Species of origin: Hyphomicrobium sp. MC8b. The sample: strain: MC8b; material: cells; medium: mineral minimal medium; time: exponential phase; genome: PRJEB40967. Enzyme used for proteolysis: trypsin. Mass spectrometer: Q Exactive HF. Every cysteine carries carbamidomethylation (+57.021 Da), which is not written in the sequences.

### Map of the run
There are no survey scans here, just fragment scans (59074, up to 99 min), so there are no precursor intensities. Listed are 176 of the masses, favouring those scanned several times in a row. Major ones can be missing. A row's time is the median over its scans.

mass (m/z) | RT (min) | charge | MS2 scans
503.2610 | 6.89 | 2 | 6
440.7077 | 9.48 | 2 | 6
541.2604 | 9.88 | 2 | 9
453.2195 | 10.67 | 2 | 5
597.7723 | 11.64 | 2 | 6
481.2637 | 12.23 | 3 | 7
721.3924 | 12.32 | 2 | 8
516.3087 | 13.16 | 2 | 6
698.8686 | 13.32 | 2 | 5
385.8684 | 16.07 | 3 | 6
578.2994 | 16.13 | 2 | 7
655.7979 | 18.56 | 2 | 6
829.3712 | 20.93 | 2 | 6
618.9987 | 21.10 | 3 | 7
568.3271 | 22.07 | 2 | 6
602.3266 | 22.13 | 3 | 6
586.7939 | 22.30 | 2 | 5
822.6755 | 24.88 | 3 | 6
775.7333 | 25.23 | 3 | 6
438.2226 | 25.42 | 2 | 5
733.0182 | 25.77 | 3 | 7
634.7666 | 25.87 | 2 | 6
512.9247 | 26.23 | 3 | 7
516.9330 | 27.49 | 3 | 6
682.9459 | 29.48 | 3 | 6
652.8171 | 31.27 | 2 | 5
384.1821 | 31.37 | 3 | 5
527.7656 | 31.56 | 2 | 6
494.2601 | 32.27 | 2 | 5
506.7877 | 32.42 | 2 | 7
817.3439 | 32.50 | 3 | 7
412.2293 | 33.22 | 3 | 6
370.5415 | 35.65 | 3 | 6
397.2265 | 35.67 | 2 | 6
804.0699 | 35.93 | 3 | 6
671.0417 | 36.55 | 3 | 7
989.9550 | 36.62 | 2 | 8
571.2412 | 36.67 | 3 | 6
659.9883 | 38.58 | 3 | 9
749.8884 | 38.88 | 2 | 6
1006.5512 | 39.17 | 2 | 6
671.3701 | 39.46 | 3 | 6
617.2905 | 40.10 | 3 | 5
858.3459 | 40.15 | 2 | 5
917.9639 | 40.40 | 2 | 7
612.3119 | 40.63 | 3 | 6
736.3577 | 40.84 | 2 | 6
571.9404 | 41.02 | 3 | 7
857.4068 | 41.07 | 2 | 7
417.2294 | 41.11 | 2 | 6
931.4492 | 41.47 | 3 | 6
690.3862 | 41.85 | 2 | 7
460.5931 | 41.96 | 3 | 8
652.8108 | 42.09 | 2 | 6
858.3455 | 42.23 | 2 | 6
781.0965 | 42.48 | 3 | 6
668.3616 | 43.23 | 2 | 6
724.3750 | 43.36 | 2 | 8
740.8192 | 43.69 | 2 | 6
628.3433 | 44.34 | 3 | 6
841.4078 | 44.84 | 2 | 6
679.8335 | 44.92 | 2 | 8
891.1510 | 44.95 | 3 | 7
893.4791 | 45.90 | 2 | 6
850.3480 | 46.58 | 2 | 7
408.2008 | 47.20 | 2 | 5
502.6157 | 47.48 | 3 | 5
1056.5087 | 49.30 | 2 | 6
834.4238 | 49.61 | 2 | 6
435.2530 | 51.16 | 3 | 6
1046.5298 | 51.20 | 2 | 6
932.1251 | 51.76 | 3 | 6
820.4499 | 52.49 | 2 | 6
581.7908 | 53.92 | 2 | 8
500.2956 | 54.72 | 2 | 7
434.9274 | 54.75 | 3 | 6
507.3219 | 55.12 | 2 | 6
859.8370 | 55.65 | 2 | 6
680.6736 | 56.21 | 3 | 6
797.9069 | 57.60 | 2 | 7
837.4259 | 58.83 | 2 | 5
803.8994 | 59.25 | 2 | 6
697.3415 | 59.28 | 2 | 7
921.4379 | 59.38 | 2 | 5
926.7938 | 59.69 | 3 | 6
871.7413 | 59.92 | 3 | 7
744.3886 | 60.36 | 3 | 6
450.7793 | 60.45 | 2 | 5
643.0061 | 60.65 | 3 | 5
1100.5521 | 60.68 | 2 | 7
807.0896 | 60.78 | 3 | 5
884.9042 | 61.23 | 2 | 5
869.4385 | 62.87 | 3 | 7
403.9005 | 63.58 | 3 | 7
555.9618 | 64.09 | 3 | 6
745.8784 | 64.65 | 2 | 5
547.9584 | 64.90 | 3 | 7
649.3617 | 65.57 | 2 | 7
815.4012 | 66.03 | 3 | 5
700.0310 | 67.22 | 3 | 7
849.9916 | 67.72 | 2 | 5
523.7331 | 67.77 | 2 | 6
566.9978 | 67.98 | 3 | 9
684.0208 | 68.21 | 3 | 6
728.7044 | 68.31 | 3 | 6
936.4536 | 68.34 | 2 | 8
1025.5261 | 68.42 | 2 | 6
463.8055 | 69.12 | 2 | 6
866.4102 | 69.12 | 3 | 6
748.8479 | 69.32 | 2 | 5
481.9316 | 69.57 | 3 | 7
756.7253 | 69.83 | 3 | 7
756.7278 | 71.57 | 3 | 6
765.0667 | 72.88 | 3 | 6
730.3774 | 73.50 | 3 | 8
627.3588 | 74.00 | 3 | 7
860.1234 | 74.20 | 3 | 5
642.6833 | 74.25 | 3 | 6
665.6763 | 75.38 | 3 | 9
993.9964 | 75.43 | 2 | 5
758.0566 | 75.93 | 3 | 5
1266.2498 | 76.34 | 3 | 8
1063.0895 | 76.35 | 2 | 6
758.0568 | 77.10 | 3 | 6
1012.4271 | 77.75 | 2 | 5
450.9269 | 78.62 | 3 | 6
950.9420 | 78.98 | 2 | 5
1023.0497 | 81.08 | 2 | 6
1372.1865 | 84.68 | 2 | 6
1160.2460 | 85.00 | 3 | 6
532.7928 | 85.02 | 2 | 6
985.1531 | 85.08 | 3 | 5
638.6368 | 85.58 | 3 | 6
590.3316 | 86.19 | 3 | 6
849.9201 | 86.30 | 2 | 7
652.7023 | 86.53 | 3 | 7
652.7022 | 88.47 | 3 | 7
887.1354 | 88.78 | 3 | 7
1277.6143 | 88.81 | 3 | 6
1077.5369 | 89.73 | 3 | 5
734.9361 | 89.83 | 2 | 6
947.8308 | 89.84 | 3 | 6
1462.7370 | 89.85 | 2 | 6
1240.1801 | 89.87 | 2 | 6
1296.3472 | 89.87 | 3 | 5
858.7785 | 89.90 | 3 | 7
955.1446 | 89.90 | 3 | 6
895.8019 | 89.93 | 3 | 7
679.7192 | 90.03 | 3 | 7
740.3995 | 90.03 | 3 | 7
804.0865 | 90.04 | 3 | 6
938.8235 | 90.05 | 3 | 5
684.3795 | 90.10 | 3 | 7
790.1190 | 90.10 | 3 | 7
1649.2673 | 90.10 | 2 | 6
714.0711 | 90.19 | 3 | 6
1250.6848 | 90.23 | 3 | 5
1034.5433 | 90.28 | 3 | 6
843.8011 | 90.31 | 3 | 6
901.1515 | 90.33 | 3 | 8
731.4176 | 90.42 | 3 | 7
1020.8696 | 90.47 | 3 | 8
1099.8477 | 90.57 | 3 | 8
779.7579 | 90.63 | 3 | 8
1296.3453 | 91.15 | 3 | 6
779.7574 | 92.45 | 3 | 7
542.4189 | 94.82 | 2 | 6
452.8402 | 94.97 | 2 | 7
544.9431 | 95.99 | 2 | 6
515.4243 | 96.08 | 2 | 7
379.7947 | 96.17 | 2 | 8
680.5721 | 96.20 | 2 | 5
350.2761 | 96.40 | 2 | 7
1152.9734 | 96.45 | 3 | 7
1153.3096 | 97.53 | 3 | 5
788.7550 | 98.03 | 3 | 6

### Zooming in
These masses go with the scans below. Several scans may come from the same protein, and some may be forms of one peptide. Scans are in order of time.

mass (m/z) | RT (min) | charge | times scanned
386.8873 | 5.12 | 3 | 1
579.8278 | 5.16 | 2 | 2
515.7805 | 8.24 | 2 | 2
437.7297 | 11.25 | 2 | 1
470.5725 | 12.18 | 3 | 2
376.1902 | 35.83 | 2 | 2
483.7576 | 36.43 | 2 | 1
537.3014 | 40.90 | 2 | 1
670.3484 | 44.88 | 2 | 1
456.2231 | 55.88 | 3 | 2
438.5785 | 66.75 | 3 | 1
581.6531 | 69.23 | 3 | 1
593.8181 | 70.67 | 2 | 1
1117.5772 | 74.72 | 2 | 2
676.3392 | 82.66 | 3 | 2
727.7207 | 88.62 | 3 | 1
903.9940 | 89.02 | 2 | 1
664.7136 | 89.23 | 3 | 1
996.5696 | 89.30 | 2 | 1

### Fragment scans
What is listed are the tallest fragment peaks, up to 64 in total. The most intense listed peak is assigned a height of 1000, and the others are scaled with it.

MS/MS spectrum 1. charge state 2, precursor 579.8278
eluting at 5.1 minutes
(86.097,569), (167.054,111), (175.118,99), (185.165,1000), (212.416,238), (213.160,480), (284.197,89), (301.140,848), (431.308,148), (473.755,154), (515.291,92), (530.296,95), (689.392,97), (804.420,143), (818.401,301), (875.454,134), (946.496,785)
Interpreted peaks:
- y3 +KRK, 431.308
- y5 +EE, 689.392
- y6 +D, 804.420
- y7 +A, 875.454
- y8 +A, 946.496
- y8++, 473.755
- y9++ +L, 530.296
- b2 +VL, 213.160
- b3 +A, 284.197
- a2, 185.165
- imm. L/I, 86.097
Match: VLAADEEKRK
Match confidence: 50%
Could also be: VIAADEEKRK (prob. 50%)
Leucine and isoleucine cannot be told apart here.
Source protein: Large ribosomal subunit protein uL15 (rplO, N0BDG5, Hyphomicrobium denitrificans)

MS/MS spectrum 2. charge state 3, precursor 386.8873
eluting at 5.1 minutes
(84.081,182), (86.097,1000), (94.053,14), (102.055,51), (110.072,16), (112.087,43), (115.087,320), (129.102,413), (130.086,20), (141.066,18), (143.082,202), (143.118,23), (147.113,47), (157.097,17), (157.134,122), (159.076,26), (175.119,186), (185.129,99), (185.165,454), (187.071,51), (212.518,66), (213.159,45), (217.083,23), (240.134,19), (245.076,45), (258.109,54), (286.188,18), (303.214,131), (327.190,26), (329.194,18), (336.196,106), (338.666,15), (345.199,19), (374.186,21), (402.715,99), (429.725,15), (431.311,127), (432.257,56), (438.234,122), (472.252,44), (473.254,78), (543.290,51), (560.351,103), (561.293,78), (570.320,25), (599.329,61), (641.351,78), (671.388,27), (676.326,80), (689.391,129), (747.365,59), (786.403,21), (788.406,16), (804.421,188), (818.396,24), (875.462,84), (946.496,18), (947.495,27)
Interpreted peaks:
- y1 +K, 147.113
- y2 +R, 303.214
- y3 +K, 431.311
- y4 +E, 560.351
- y5 +E, 689.391
- y5++, 345.199
- y6 +D, 804.421
- y6++, 402.715
- y7 +A, 875.462
- y7++, 438.234
- y8 +A, 946.496
- b2 +VL, 213.159
- y1-H2O, 129.102
- y1-NH3, 130.086
- y2-NH3, 286.188
- y5-H2O, 671.388
- y5-H2O++, 336.196
- y6-H2O, 786.403
- y7-NH3++, 429.725
- a2, 185.165
- internal-AA-CO, 115.087
- internal-AA, 143.082
- internal-LA-CO, 157.134
- internal-AD-CO, 159.076
- internal-LA, 185.129
- internal-AD, 187.071
- internal-DE-CO, 217.083
- internal-DE, 245.076
- internal-AAD, 258.109
- internal-EEKR, 543.290
- imm. K-NH3, 84.081
- imm. L/I, 86.097
- imm. E, 102.055
- imm. R-NH3, 112.087
Match: VLAADEEKRK
Match confidence: 50%
Could also be: VIAADEEKRK (prob. 50%)
Leucine and isoleucine cannot be told apart here.
Source protein: Large ribosomal subunit protein uL15 (rplO, N0BDG5, Hyphomicrobium denitrificans)

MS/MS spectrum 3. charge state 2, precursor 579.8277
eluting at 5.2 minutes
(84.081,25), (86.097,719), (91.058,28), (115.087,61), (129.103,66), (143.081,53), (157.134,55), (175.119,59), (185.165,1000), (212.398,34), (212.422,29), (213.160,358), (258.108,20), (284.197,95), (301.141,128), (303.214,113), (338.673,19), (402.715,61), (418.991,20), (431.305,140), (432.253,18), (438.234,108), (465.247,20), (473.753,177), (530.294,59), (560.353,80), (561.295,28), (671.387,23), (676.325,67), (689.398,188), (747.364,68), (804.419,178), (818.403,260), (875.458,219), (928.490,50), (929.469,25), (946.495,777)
Interpreted peaks:
- y2 +RK, 303.214
- y3 +K, 431.305
- y4 +E, 560.353
- y5 +E, 689.398
- y6 +D, 804.419
- y6++, 402.715
- y7 +A, 875.458
- y7++, 438.234
- y8 +A, 946.495
- y8++, 473.753
- y9++ +L, 530.294
- b2 +VL, 213.160
- b3 +A, 284.197
- y1-H2O, 129.103
- y5-H2O, 671.387
- y8-H2O, 928.490
- y8-NH3, 929.469
- a2, 185.165
- internal-AA-CO, 115.087
- internal-AA, 143.081
- internal-AAD, 258.108
- imm. K-NH3, 84.081
- imm. L/I, 86.097
Match: VLAADEEKRK
Match confidence: 50%
Could also be: VIAADEEKRK (prob. 50%)
Leucine and isoleucine cannot be told apart here.
Source protein: Large ribosomal subunit protein uL15 (rplO, N0BDG5, Hyphomicrobium denitrificans)

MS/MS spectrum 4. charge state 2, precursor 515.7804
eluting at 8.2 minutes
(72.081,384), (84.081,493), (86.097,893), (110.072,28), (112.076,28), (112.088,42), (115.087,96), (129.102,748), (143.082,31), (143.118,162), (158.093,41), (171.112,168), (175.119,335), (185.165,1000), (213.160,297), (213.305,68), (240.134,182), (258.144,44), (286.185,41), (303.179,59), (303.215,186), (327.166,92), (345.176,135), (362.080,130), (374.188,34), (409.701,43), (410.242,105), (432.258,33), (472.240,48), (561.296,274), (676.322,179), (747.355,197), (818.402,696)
Interpreted peaks:
- y1 +R, 175.119
- y2 +K, 303.215
- y3 +E, 432.258
- y4 +E, 561.296
- y5 +D, 676.322
- y6 +A, 747.355
- y6++, 374.188
- y7 +A, 818.402
- y7++, 409.701
- b2 +VL, 213.160
- y1-NH3, 158.093
- y2-NH3, 286.185
- a2, 185.165
- internal-AA-CO, 115.087
- internal-AA, 143.082
- internal-EK-H2O, 240.134
- internal-EK, 258.144
- imm. V, 72.081
- imm. K-NH3, 84.081
- imm. L/I, 86.097
- imm. R-NH3, 112.088
Match: VLAADEEKR
Match confidence: 50%
Could also be: VIAADEEKR (prob. 50%)
Leucine and isoleucine cannot be told apart here.
Source protein: Large ribosomal subunit protein uL15 (rplO, N0BDG5, Hyphomicrobium denitrificans)

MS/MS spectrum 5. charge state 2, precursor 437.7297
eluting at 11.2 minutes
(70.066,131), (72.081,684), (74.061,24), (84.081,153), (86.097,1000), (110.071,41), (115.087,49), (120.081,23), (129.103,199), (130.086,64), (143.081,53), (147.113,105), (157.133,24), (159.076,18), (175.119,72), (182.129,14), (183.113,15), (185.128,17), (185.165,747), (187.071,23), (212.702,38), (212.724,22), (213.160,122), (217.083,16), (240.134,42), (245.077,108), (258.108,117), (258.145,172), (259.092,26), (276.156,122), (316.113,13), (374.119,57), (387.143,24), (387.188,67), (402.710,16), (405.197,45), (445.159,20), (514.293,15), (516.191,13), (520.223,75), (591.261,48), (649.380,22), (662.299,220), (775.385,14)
Interpreted peaks:
- y1 +K, 147.113
- y2 +E, 276.156
- y3 +E, 405.197
- y4 +D, 520.223
- y5 +A, 591.261
- y6 +A, 662.299
- y7 +L, 775.385
- b2 +VL, 213.160
- y1-H2O, 129.103
- y1-NH3, 130.086
- y2-H2O, 258.145
- y3-H2O, 387.188
- a2, 185.165
- internal-AA-CO, 115.087
- internal-AA, 143.081
- internal-LA-CO, 157.133
- internal-AD-CO, 159.076
- internal-LA, 185.128
- internal-AD, 187.071
- internal-DE-CO, 217.083
- internal-DE, 245.077
- internal-AAD, 258.108
- internal-EE, 259.092
- internal-ADE, 316.113
- internal-DEE, 374.119
- internal-ADEE, 445.159
- imm. V, 72.081
- imm. K-NH3, 84.081
- imm. L/I, 86.097
Match: VLAADEEK
Match confidence: 50%
Could also be: VIAADEEK (prob. 50%)
Leucine and isoleucine cannot be told apart here.
Source protein: Large ribosomal subunit protein uL15 (rplO, N0BDG5, Hyphomicrobium denitrificans)

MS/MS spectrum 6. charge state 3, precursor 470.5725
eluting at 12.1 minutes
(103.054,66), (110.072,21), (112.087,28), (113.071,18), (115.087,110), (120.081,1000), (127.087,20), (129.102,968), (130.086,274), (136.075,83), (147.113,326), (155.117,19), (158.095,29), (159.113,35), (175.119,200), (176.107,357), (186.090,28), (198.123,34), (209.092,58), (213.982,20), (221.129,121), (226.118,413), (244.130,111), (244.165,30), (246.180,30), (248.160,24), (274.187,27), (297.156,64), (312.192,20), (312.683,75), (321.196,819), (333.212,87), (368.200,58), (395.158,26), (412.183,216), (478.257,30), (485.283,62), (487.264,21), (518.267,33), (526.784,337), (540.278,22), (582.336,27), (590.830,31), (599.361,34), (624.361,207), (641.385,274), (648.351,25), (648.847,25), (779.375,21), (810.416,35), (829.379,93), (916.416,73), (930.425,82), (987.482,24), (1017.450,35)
Interpreted peaks: no assignments
Match: no confident match

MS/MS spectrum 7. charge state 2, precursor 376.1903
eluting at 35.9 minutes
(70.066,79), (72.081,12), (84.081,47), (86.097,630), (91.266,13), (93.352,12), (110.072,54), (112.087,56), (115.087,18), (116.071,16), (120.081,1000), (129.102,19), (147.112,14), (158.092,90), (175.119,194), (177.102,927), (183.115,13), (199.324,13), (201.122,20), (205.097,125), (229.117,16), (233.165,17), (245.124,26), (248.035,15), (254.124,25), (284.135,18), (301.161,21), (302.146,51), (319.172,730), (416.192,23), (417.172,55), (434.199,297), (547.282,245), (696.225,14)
Interpreted peaks:
- y1 +R, 175.119
- y3 +GS, 319.172
- y4 +D, 434.199
- y5 +L, 547.282
- b2 +GF, 205.097
- y1-NH3, 158.092
- y2-NH3, 245.124
- y3-H2O, 301.161
- y3-NH3, 302.146
- y4-H2O, 416.192
- y4-NH3, 417.172
- a2, 177.102
- internal-LD-CO, 201.122
- internal-LD, 229.117
- imm. L/I, 86.097
- imm. R-NH3, 112.087
- imm. F, 120.081
Match: GFLDGSR
Match confidence: 95%
Could also be: none in contention
Source protein: Polyhydroxyalkanoate synthase (SAMN04488557_1554, A0A1I7NCB3, Hyphomicrobium facile)

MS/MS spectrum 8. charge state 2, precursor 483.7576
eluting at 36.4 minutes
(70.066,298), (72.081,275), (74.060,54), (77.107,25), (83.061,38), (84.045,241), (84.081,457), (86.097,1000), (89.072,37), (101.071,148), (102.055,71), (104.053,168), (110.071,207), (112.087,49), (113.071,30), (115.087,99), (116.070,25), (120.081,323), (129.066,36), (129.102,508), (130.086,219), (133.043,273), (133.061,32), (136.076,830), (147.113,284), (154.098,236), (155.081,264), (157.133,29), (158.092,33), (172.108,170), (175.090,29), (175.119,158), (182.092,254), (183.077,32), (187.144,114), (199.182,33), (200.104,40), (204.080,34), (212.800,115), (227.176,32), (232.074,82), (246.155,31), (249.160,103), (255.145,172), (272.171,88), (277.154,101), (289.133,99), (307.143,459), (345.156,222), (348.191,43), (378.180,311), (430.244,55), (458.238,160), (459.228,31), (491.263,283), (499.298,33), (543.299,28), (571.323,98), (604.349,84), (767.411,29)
Interpreted peaks:
- y1 +K, 147.113
- y2 +C, 307.143
- y3 +A, 378.180
- y4 +L, 491.263
- y5 +L, 604.349
- y6 +Y, 767.411
- b2 +QA, 200.104
- y1-H2O, 129.102
- y1-NH3, 130.086
- y2-H2O, 289.133
- b2-H2O, 182.092
- b2-NH3, 183.077
- b3-H2O, 345.156
- b4-H2O, 458.238
- b4-NH3, 459.228
- b5-H2O, 571.323
- a1, 101.071
- a2, 172.108
- internal-LL-CO, 199.182
- internal-AC-CO, 204.080
- internal-LL, 227.176
- internal-AC, 232.074
- internal-YL-CO, 249.160
- internal-YL, 277.154
- internal-AYL, 348.191
- imm. Q-NH3, 84.045
- imm. K-NH3, 84.081
- imm. L/I, 86.097
- imm. C(cam), 133.043
- imm. Y, 136.076
Match: QAYLLACK
Match confidence: 99%
Could also be: none in contention
Source protein: Polyhydroxyalkanoate synthase (SAMN04488557_1554, A0A1I7NCB3, Hyphomicrobium facile)

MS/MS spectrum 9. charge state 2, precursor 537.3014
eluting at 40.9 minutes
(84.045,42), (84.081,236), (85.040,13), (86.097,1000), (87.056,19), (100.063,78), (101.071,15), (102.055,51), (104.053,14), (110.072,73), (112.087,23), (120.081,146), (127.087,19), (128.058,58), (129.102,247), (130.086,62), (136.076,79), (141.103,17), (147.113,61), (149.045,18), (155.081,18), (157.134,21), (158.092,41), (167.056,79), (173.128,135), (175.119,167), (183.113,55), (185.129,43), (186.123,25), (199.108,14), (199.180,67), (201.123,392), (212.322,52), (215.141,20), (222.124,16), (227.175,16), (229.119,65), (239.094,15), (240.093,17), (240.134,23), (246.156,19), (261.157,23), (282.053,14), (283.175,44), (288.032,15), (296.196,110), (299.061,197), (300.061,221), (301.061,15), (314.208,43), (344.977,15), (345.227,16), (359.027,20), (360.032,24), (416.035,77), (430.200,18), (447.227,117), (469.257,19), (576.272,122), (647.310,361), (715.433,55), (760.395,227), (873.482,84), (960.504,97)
Interpreted peaks:
- y1 +R, 175.119
- y2 +A, 246.156
- y4 +SN, 447.227
- y5 +E, 576.272
- y6 +A, 647.310
- y7 +L, 760.395
- y8 +I, 873.482
- y9 +S, 960.504
- b2 +IS, 201.123
- b3 +I, 314.208
- y1-NH3, 158.092
- y4-NH3, 430.200
- b2-H2O, 183.113
- b3-H2O, 296.196
- a2, 173.128
- internal-LA-CO, 157.134
- internal-LA, 185.129
- internal-IL-CO, 199.180
- internal-IL, 227.175
- imm. E-H2O, 84.045
- imm. L/I, 86.097
- imm. N, 87.056
- imm. E, 102.055
- imm. R-NH3, 112.087
Match: ISILAESNAR
Match confidence: 99%
Could also be: none in contention

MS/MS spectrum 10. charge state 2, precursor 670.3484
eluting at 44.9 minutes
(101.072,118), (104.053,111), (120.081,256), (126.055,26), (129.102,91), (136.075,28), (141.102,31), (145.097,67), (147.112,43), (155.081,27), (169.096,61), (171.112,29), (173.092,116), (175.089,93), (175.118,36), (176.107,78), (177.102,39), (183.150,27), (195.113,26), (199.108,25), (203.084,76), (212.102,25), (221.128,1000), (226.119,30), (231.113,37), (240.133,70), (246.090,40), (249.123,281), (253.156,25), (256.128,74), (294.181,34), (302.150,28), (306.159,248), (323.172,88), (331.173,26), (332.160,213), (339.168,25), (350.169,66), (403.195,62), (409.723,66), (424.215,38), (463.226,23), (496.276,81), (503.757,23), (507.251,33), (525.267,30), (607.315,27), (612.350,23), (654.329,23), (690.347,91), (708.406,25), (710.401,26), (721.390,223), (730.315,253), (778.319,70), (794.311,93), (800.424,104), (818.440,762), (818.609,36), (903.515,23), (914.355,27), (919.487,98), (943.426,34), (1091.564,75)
Interpreted peaks: no assignments
Match: no confident match

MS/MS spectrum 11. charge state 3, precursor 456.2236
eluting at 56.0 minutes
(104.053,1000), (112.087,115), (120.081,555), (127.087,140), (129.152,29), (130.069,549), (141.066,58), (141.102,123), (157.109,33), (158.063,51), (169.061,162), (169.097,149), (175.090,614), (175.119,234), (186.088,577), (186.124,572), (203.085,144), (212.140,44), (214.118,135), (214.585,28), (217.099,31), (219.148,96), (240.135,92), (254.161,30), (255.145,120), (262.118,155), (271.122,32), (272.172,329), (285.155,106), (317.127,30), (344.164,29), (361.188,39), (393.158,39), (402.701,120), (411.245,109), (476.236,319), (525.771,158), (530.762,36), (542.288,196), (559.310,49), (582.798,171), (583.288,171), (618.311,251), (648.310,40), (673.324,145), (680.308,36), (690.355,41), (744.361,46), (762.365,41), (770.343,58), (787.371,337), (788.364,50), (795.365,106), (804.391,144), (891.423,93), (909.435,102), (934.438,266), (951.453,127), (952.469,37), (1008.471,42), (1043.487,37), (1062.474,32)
Interpreted peaks:
- y1 +R, 175.119
- y2 +P, 272.172
- y4 +MR, 559.310
- y5 +M, 690.355
- y6 +N, 804.391
- y6++, 402.701
- y7 +F, 951.453
- y7++, 476.236
- y8++ +V, 525.771
- y9++ +N, 582.798
- y10++ +A, 618.311
- b2 +MA, 203.085
- b3 +N, 317.127
- y1-H2O, 157.109
- y2-H2O, 254.161
- y2-NH3, 255.145
- y3-NH3, 411.245
- y4-NH3, 542.288
- y5-NH3, 673.324
- y6-NH3, 787.371
- y7-NH3, 934.438
- a2, 175.090
- internal-AN, 186.088
- internal-NV-CO, 186.124
- internal-NV, 214.118
- internal-FN, 262.118
- internal-ANV, 285.155
- internal-NVF, 361.188
- internal-FNM, 393.158
- imm. M, 104.053
- imm. R-NH3, 112.087
- imm. F, 120.081
Match: MANVFNMMRPR
Match confidence: 99%
Could also be: none in contention
Source protein: Polyhydroxyalkanoate synthase (SAMN04488557_1554, A0A1I7NCB3, Hyphomicrobium facile)

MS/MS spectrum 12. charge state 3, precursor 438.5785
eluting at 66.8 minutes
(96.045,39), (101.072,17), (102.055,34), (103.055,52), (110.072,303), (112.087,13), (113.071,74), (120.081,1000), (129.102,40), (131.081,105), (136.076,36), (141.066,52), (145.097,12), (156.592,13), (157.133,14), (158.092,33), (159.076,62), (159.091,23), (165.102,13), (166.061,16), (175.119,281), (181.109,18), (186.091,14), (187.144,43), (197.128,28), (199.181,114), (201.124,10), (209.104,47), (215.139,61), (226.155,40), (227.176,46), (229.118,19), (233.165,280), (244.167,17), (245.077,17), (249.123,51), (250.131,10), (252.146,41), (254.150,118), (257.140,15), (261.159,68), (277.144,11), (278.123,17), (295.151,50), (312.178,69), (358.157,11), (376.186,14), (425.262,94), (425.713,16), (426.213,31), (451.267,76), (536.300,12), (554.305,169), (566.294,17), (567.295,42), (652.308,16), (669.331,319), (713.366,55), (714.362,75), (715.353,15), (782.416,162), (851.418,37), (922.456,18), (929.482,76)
Interpreted peaks:
- y1 +R, 175.119
- y2 +H, 312.178
- y2++, 156.592
- y3 +I, 425.262
- y4 +E, 554.305
- y5 +D, 669.331
- y6 +I, 782.416
- y7 +F, 929.482
- b2 +GT, 159.076
- y1-NH3, 158.092
- y2-NH3, 295.151
- y5-NH3, 652.308
- b2-H2O, 141.066
- b3-H2O, 254.150
- a2, 131.081
- a3, 244.167
- internal-TL-CO, 187.144
- internal-TL-H2O, 197.128
- internal-LL-CO, 199.181
- internal-ID-CO, 201.124
- internal-TL, 215.139
- internal-LL, 227.176
- internal-ID, 229.118
- internal-LF-CO, 233.165
- internal-DE, 245.077
- internal-LF, 261.159
- internal-FID, 376.186
- imm. E, 102.055
- imm. H, 110.072
- imm. R-NH3, 112.087
- imm. F, 120.081
Match: GTLLFIDEIHR
Match confidence: 99%
Could also be: none in contention
Source protein: Replication-associated recombination protein A (SAMN04488557_1595, A0A1I7NCZ0, Hyphomicrobium facile)

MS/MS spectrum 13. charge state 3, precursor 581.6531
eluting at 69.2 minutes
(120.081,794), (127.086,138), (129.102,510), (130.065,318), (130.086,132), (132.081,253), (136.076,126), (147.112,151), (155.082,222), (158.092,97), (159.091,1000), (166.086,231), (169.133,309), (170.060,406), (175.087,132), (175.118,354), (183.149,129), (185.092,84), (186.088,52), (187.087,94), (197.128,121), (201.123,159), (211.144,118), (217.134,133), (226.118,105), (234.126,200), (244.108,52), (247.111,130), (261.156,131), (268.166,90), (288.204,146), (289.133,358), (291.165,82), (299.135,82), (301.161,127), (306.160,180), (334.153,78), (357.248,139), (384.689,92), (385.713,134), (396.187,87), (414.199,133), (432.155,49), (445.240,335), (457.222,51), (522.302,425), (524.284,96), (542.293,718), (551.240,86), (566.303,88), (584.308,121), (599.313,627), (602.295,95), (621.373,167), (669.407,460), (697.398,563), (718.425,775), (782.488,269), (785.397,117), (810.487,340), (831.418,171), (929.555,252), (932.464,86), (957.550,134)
Interpreted peaks:
- y1 +K, 147.112
- y3 +SG, 291.165
- y5 +PG, 445.240
- y6 +P, 542.293
- y7 +G, 599.313
- y8 +W, 785.397
- y9 +F, 932.464
- b3 +SGR, 301.161
- b6 +VPS, 584.308
- b7 +L, 697.398
- b8 +I, 810.487
- b9 +F, 957.550
- y1-H2O, 129.102
- y1-NH3, 130.086
- y4-NH3++, 166.086
- y6-H2O, 524.284
- y8-NH3++, 384.689
- b6-H2O, 566.303
- a7, 669.407
- a8, 782.488
- a9, 929.555
- internal-GP-CO, 127.086
- internal-GP, 155.082
- internal-VP-CO, 169.133
- internal-PS, 185.092
- internal-VP, 197.128
- internal-SL, 201.123
- internal-WG, 244.108
- internal-PGSG, 299.135
- internal-FW-CO, 306.160
- internal-FW, 334.153
- internal-PPGSG, 396.187
- imm. F, 120.081
- imm. W, 159.091
Match: SGRVPSLIFWGPPGSGK selected as M+1
Match confidence: 99%
Could also be: none in contention
Source protein: Replication-associated recombination protein A (SAMN04488557_1595, A0A1I7NCZ0, Hyphomicrobium facile)

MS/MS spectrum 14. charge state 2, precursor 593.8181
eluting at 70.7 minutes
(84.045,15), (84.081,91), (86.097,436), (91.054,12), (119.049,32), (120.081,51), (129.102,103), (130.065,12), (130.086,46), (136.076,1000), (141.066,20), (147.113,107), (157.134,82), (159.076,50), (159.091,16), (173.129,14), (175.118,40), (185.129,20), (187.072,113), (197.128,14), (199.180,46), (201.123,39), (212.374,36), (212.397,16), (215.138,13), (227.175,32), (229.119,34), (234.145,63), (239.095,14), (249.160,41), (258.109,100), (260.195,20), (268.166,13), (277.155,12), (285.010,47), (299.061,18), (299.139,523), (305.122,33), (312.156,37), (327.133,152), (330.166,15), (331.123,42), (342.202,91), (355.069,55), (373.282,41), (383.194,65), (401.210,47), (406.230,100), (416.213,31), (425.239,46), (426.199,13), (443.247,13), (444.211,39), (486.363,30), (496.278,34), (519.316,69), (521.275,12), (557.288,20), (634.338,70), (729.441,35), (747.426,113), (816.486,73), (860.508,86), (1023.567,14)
Interpreted peaks:
- y1 +K, 147.113
- y2 +S, 234.145
- y4 +TA, 406.230
- y5 +L, 519.316
- y6 +D, 634.338
- y7 +L, 747.426
- y8 +I, 860.508
- y9 +Y, 1023.567
- b2 +YY, 327.133
- y1-H2O, 129.102
- y1-NH3, 130.086
- a2, 299.139
- internal-AS-H2O, 141.066
- internal-AS, 159.076
- internal-LT-H2O, 197.128
- internal-IL-CO, 199.180
- internal-LD-CO, 201.123
- internal-LT, 215.138
- internal-IL, 227.175
- internal-LD, 229.119
- internal-YI-CO, 249.160
- internal-YI, 277.155
- internal-DLT-H2O, 312.156
- internal-DLT, 330.166
- internal-ILD, 342.202
- internal-LDLT, 443.247
- imm. K-NH3, 84.081
- imm. L/I, 86.097
- imm. Y, 136.076
Match: YYILDLTASK
Match confidence: 90%
Could also be: none in contention
Source protein: Polyhydroxyalkanoate synthase (SAMN04488557_1554, A0A1I7NCB3, Hyphomicrobium facile)

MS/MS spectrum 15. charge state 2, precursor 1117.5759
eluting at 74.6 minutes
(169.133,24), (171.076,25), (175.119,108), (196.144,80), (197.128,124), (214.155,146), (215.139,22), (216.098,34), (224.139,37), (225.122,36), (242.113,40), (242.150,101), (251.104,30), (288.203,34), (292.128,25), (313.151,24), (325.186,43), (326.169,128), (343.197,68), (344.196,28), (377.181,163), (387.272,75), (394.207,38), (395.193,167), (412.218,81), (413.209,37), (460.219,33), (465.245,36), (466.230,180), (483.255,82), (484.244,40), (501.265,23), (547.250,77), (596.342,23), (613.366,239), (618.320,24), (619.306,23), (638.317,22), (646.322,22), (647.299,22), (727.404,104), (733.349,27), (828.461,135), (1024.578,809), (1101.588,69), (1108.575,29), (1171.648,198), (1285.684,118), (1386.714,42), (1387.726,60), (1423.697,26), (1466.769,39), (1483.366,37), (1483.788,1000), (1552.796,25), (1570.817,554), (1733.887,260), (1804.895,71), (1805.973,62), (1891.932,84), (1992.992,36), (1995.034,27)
Interpreted peaks: no assignments
Match: not identified

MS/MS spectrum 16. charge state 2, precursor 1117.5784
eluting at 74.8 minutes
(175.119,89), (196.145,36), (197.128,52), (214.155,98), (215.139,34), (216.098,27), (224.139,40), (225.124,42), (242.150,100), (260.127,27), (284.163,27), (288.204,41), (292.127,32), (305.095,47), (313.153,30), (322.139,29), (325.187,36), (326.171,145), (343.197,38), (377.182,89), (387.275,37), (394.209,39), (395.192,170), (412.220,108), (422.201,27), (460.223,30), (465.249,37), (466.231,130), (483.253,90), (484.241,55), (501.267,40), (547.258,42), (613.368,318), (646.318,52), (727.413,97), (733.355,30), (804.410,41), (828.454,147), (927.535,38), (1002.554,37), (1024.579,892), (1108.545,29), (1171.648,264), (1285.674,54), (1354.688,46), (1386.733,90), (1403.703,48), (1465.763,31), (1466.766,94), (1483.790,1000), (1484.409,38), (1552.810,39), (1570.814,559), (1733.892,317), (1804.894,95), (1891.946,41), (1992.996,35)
Interpreted peaks: no assignments
Match: no confident match

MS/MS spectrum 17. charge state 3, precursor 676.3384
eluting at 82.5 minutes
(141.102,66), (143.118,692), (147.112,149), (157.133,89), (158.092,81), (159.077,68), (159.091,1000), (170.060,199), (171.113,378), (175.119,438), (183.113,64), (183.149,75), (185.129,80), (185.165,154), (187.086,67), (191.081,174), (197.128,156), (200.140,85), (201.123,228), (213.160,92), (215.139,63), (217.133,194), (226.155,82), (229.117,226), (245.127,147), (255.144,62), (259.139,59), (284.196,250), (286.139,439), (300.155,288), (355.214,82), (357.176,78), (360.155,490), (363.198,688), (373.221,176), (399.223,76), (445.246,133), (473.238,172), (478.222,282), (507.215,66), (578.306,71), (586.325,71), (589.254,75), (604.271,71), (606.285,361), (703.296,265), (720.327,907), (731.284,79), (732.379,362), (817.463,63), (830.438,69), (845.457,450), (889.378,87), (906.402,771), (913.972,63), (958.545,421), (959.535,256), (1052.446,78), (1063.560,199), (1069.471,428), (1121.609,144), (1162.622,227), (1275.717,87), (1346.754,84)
Interpreted peaks:
- y1 +R, 175.119
- y3 +ST, 363.198
- y4 +D, 478.222
- y5 +Q, 606.285
- y6 +N, 720.327
- y7 +W, 906.402
- y8 +Y, 1069.471
- b2 +KP, 226.155
- b3 +F, 373.221
- b6 +PFD, 732.379
- b7 +L, 845.457
- b8 +L, 958.545
- b9 +Y, 1121.609
- y1-NH3, 158.092
- y2-NH3, 259.139
- y5-NH3, 589.254
- y6-NH3, 703.296
- y7-NH3, 889.378
- y8-NH3, 1052.446
- b3-H2O, 355.214
- a7, 817.463
- internal-DL-CO, 201.123
- internal-PF-CO, 217.133
- internal-DL, 229.117
- internal-PF, 245.127
- internal-PFD, 360.155
- internal-PFDL, 473.238
- internal-PFDLL, 586.325
- imm. W, 159.091
Match: KPFPFDLLYWNQDSTR
Match confidence: 99%
Could also be: none in contention
Source protein: a variant or close relative of Polyhydroxyalkanoate synthase (SAMN04488557_1554, A0A1I7NCB3, Hyphomicrobium facile)

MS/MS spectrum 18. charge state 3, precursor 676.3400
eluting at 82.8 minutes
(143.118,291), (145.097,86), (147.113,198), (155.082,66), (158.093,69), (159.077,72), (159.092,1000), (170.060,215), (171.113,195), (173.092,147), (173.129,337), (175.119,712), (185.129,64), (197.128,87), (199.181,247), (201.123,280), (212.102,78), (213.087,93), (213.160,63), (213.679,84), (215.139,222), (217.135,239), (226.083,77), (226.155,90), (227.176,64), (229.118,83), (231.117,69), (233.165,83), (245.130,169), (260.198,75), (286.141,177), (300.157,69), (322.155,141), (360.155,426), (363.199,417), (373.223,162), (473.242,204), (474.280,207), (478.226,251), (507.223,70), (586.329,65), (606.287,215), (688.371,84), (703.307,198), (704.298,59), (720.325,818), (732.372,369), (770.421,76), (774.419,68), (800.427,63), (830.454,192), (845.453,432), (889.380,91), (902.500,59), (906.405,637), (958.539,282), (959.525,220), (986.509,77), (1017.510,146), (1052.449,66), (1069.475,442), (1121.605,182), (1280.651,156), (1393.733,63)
Same precursor as scan 17 and at about the same time. Shared peaks include that scan's b9, y1, y3, y4, y5, y6, y7 and y8.
Interpreted peaks:
- y1 +R, 175.119
- y3 +ST, 363.199
- y4 +D, 478.226
- y5 +Q, 606.287
- y6 +N, 720.325
- y7 +W, 906.405
- y8 +Y, 1069.475
- b2 +KP, 226.155
- b3 +F, 373.223
- b6 +PFD, 732.372
- b7 +L, 845.453
- b8 +L, 958.539
- b9 +Y, 1121.605
- y1-NH3, 158.093
- y6-NH3, 703.307
- y7-NH3, 889.380
- y8-NH3, 1052.449
- internal-LL-CO, 199.181
- internal-DL-CO, 201.123
- internal-PF-CO, 217.135
- internal-LL, 227.176
- internal-DL, 229.118
- internal-PF, 245.130
- internal-PFD, 360.155
- internal-PFDL, 473.242
- internal-FPFD, 507.223
- imm. W, 159.092
Match: KPFPFDLLYWNQDSTR
Match confidence: 99%
Could also be: none in contention
Source protein: a variant or close relative of Polyhydroxyalkanoate synthase (SAMN04488557_1554, A0A1I7NCB3, Hyphomicrobium facile)

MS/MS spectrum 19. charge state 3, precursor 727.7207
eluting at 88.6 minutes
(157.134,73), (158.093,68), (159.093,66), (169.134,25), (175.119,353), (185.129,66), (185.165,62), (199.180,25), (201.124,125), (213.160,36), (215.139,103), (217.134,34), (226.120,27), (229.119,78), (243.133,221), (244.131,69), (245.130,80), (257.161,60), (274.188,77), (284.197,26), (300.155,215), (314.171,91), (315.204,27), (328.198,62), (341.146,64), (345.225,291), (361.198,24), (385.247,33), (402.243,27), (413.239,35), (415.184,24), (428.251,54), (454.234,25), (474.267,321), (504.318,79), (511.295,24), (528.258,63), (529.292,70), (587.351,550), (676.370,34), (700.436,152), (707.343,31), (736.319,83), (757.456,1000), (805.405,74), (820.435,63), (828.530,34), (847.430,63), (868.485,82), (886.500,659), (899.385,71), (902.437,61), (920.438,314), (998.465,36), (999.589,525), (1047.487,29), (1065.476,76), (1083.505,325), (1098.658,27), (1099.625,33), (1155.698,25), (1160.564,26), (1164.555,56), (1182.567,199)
Interpreted peaks:
- y1 +R, 175.119
- y2 +V, 274.188
- y3 +A, 345.225
- y4 +E, 474.267
- y5 +L, 587.351
- y6 +I, 700.436
- y7 +G, 757.456
- y8 +E, 886.500
- y9 +L, 999.589
- y10 +V, 1098.658
- b2 +LA, 185.129
- b3 +D, 300.155
- b4 +K, 428.251
- b6 +TF, 676.370
- b7 +E, 805.405
- b8 +D, 920.438
- b9 +Y, 1083.505
- b10 +V, 1182.567
- y1-NH3, 158.093
- y2-NH3, 257.161
- y3-NH3, 328.198
- y8-H2O, 868.485
- b10-H2O, 1164.555
- a2, 157.134
- internal-VL-CO, 185.165
- internal-VL, 213.160
- internal-LE-CO, 215.139
- internal-LE, 243.133
- internal-DK, 244.131
- internal-GIL, 284.197
- internal-LEA, 314.171
- internal-LEGI, 413.239
Match: LADKTFEDYVLEGILEAVR
Match confidence: 99%
Could also be: none in contention
Source protein: Polyhydroxyalkanoate synthase (SAMN04488557_1554, A0A1I7NCB3, Hyphomicrobium facile)

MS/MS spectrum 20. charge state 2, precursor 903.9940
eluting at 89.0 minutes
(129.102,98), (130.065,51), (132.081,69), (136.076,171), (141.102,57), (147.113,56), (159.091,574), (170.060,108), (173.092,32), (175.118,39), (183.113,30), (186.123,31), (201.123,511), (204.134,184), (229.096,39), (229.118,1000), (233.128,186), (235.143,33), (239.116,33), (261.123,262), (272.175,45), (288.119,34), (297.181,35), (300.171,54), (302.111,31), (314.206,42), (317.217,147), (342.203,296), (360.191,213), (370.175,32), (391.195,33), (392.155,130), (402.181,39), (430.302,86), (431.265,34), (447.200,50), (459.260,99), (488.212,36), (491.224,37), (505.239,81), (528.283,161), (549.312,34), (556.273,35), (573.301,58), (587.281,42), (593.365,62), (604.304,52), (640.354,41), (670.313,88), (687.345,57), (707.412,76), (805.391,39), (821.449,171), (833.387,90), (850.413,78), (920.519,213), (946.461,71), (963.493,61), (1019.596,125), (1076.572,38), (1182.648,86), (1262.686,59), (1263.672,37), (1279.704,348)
Interpreted peaks:
- y1 +K, 147.113
- y2 +G, 204.134
- y3 +L, 317.217
- y4 +L, 430.302
- y5 +Y, 593.365
- y6 +N, 707.412
- y7 +N, 821.449
- y8 +V, 920.519
- y9 +V, 1019.596
- y10 +Y, 1182.648
- y11 +P, 1279.704
- y11++, 640.354
- b2 +DL, 229.118
- b3 +I, 342.203
- b4 +W, 528.283
- y1-H2O, 129.102
- y2-H2O, 186.123
- y11-NH3, 1262.686
- a2, 201.123
- a3, 314.206
- internal-PY-CO, 233.128
- internal-PY, 261.123
- internal-IW-CO, 272.175
- internal-IW, 300.171
- internal-PYV, 360.191
- internal-NYL, 391.195
- internal-NNY, 392.155
- internal-WPY, 447.200
- internal-PYVV, 459.260
- internal-VNNY, 491.224
- internal-NNYL, 505.239
- internal-PYVVN, 573.301
- internal-PYVVNN, 687.345
- imm. Y, 136.076
- imm. W, 159.091
Match: DLIWPYVVNNYLLGK
Match confidence: 99%
Could also be: none in contention
Source protein: Polyhydroxyalkanoate synthase (SAMN04488557_1554, A0A1I7NCB3, Hyphomicrobium facile)

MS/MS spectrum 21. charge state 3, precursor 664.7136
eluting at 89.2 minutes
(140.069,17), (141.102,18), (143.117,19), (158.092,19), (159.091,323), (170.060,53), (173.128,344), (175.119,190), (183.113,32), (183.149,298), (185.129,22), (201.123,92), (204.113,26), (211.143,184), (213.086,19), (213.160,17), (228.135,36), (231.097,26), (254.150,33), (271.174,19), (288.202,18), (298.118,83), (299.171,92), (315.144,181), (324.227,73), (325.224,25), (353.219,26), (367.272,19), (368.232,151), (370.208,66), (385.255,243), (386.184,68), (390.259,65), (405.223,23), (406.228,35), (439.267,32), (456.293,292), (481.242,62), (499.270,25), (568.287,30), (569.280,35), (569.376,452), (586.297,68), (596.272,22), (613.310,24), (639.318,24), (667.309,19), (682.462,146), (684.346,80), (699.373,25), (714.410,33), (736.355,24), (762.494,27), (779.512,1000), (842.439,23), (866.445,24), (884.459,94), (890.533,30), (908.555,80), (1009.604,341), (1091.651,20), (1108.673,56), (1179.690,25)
Interpreted peaks:
- y1 +R, 175.119
- y2 +I, 288.202
- y3 +P, 385.255
- y4 +A, 456.293
- y5 +L, 569.376
- y6 +L, 682.462
- y7 +P, 779.512
- y7++, 390.259
- y8 +E, 908.555
- y9 +T, 1009.604
- y10 +V, 1108.673
- b2 +SI, 201.123
- b5 +WQA, 586.297
- b6 +L, 699.373
- b8 +NA, 884.459
- y1-NH3, 158.092
- y2-NH3, 271.174
- y3-NH3, 368.232
- y4-NH3, 439.267
- y7-NH3, 762.494
- y10-NH3, 1091.651
- b2-H2O, 183.113
- b5-H2O, 568.287
- b8-H2O, 866.445
- a2, 173.128
- internal-PL-CO, 183.149
- internal-AL, 185.129
- internal-PL, 211.143
- internal-TE-H2O, 213.086
- internal-LN, 228.135
- internal-TE, 231.097
- internal-ALN, 299.171
- internal-WQ, 315.144
- internal-PLL, 324.227
- internal-ALNA, 370.208
- internal-WQA, 386.184
- imm. W, 159.091
Match: SIWQALNAVTEPLLAPIR
Match confidence: 99%
Could also be: none in contention
Source protein: YggT family protein (HYPDE_39363, N0BGK5, Hyphomicrobium denitrificans)

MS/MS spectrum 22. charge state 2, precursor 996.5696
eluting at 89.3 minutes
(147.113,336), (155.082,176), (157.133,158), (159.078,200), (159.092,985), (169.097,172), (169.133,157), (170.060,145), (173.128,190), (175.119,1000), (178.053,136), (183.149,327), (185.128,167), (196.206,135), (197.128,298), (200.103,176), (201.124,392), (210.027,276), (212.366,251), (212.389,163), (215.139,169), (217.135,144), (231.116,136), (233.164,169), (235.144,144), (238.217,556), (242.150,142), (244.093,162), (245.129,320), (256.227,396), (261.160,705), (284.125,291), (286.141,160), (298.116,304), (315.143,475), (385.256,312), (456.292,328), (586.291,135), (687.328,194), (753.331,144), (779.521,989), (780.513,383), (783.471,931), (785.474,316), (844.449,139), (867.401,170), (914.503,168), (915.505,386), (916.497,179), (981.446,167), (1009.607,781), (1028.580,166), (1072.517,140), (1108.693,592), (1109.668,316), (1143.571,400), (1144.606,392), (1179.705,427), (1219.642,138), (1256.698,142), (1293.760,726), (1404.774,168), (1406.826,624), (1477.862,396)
The same neutral mass as scan 21, in a different charge state and at about the same time. Shared peaks include scan 21's b2, b5, y1, y3, y4, y7, y9 and y10.
Interpreted peaks:
- y1 +R, 175.119
- y3 +PI, 385.256
- y4 +A, 456.292
- y7 +PLL, 779.521
- y9 +TE, 1009.607
- y10 +V, 1108.693
- y11 +A, 1179.705
- y12 +N, 1293.760
- y13 +L, 1406.826
- y14 +A, 1477.862
- b2 +SI, 201.124
- b5 +WQA, 586.291
- a2, 173.128
- imm. W, 159.092
Match: SIWQALNAVTEPLLAPIR
Match confidence: 99%
Could also be: none in contention
Source protein: YggT family protein (HYPDE_39363, N0BGK5, Hyphomicrobium denitrificans)

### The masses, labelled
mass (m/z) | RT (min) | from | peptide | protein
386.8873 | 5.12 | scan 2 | VLAADEEKRK (I or L uncertain) | rplO
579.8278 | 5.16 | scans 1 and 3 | VLAADEEKRK (I or L uncertain) | rplO
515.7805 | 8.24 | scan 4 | VLAADEEKR (I or L uncertain) | rplO
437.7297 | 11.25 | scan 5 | VLAADEEK (I or L uncertain) | rplO
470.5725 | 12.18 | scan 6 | unlabelled | -
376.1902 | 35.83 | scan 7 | GFLDGSR | Polyhydroxyalkanoate synthase (A0A1I7NCB3)
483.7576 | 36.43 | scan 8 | QAYLLACK | Polyhydroxyalkanoate synthase (A0A1I7NCB3)
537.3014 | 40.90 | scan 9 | ISILAESNAR | -
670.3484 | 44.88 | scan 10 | unlabelled | -
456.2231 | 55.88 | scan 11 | MANVFNMMRPR | Polyhydroxyalkanoate synthase (A0A1I7NCB3)
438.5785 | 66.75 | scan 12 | GTLLFIDEIHR | Replication-associated recombination protein A (A0A1I7NCZ0)
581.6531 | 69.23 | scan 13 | SGRVPSLIFWGPPGSGK selected as M+1 | Replication-associated recombination protein A (A0A1I7NCZ0)
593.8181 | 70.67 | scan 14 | YYILDLTASK | Polyhydroxyalkanoate synthase (A0A1I7NCB3)
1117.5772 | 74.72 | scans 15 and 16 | unlabelled | -
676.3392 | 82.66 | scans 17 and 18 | KPFPFDLLYWNQDSTR | a variant or close relative of Polyhydroxyalkanoate synthase (A0A1I7NCB3)
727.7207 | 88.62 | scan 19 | LADKTFEDYVLEGILEAVR | Polyhydroxyalkanoate synthase (A0A1I7NCB3)
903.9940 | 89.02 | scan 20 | DLIWPYVVNNYLLGK | Polyhydroxyalkanoate synthase (A0A1I7NCB3)
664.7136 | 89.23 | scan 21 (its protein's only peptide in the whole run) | SIWQALNAVTEPLLAPIR | YggT family protein (N0BGK5) (rests on one peptide)
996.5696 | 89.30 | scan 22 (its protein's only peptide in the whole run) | SIWQALNAVTEPLLAPIR | YggT family protein (N0BGK5) (rests on one peptide)

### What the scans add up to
- Scans 1, 2, 3, 4 and 5: 3 peptides of Large ribosomal subunit protein uL15 (rplO, N0BDG5, Hyphomicrobium denitrificans). These scans cover residues 155-164 of its 183 residues.
- Scans 7, 8, 11, 14, 17, 18, 19 and 20: 7 peptides of Polyhydroxyalkanoate synthase (SAMN04488557_1554, A0A1I7NCB3, Hyphomicrobium facile) or of its close relatives.
- Scans 12 and 13: 2 peptides of Replication-associated recombination protein A (SAMN04488557_1595, A0A1I7NCZ0, Hyphomicrobium facile). These scans cover residues 69-85 and 129-139 of its 457 residues.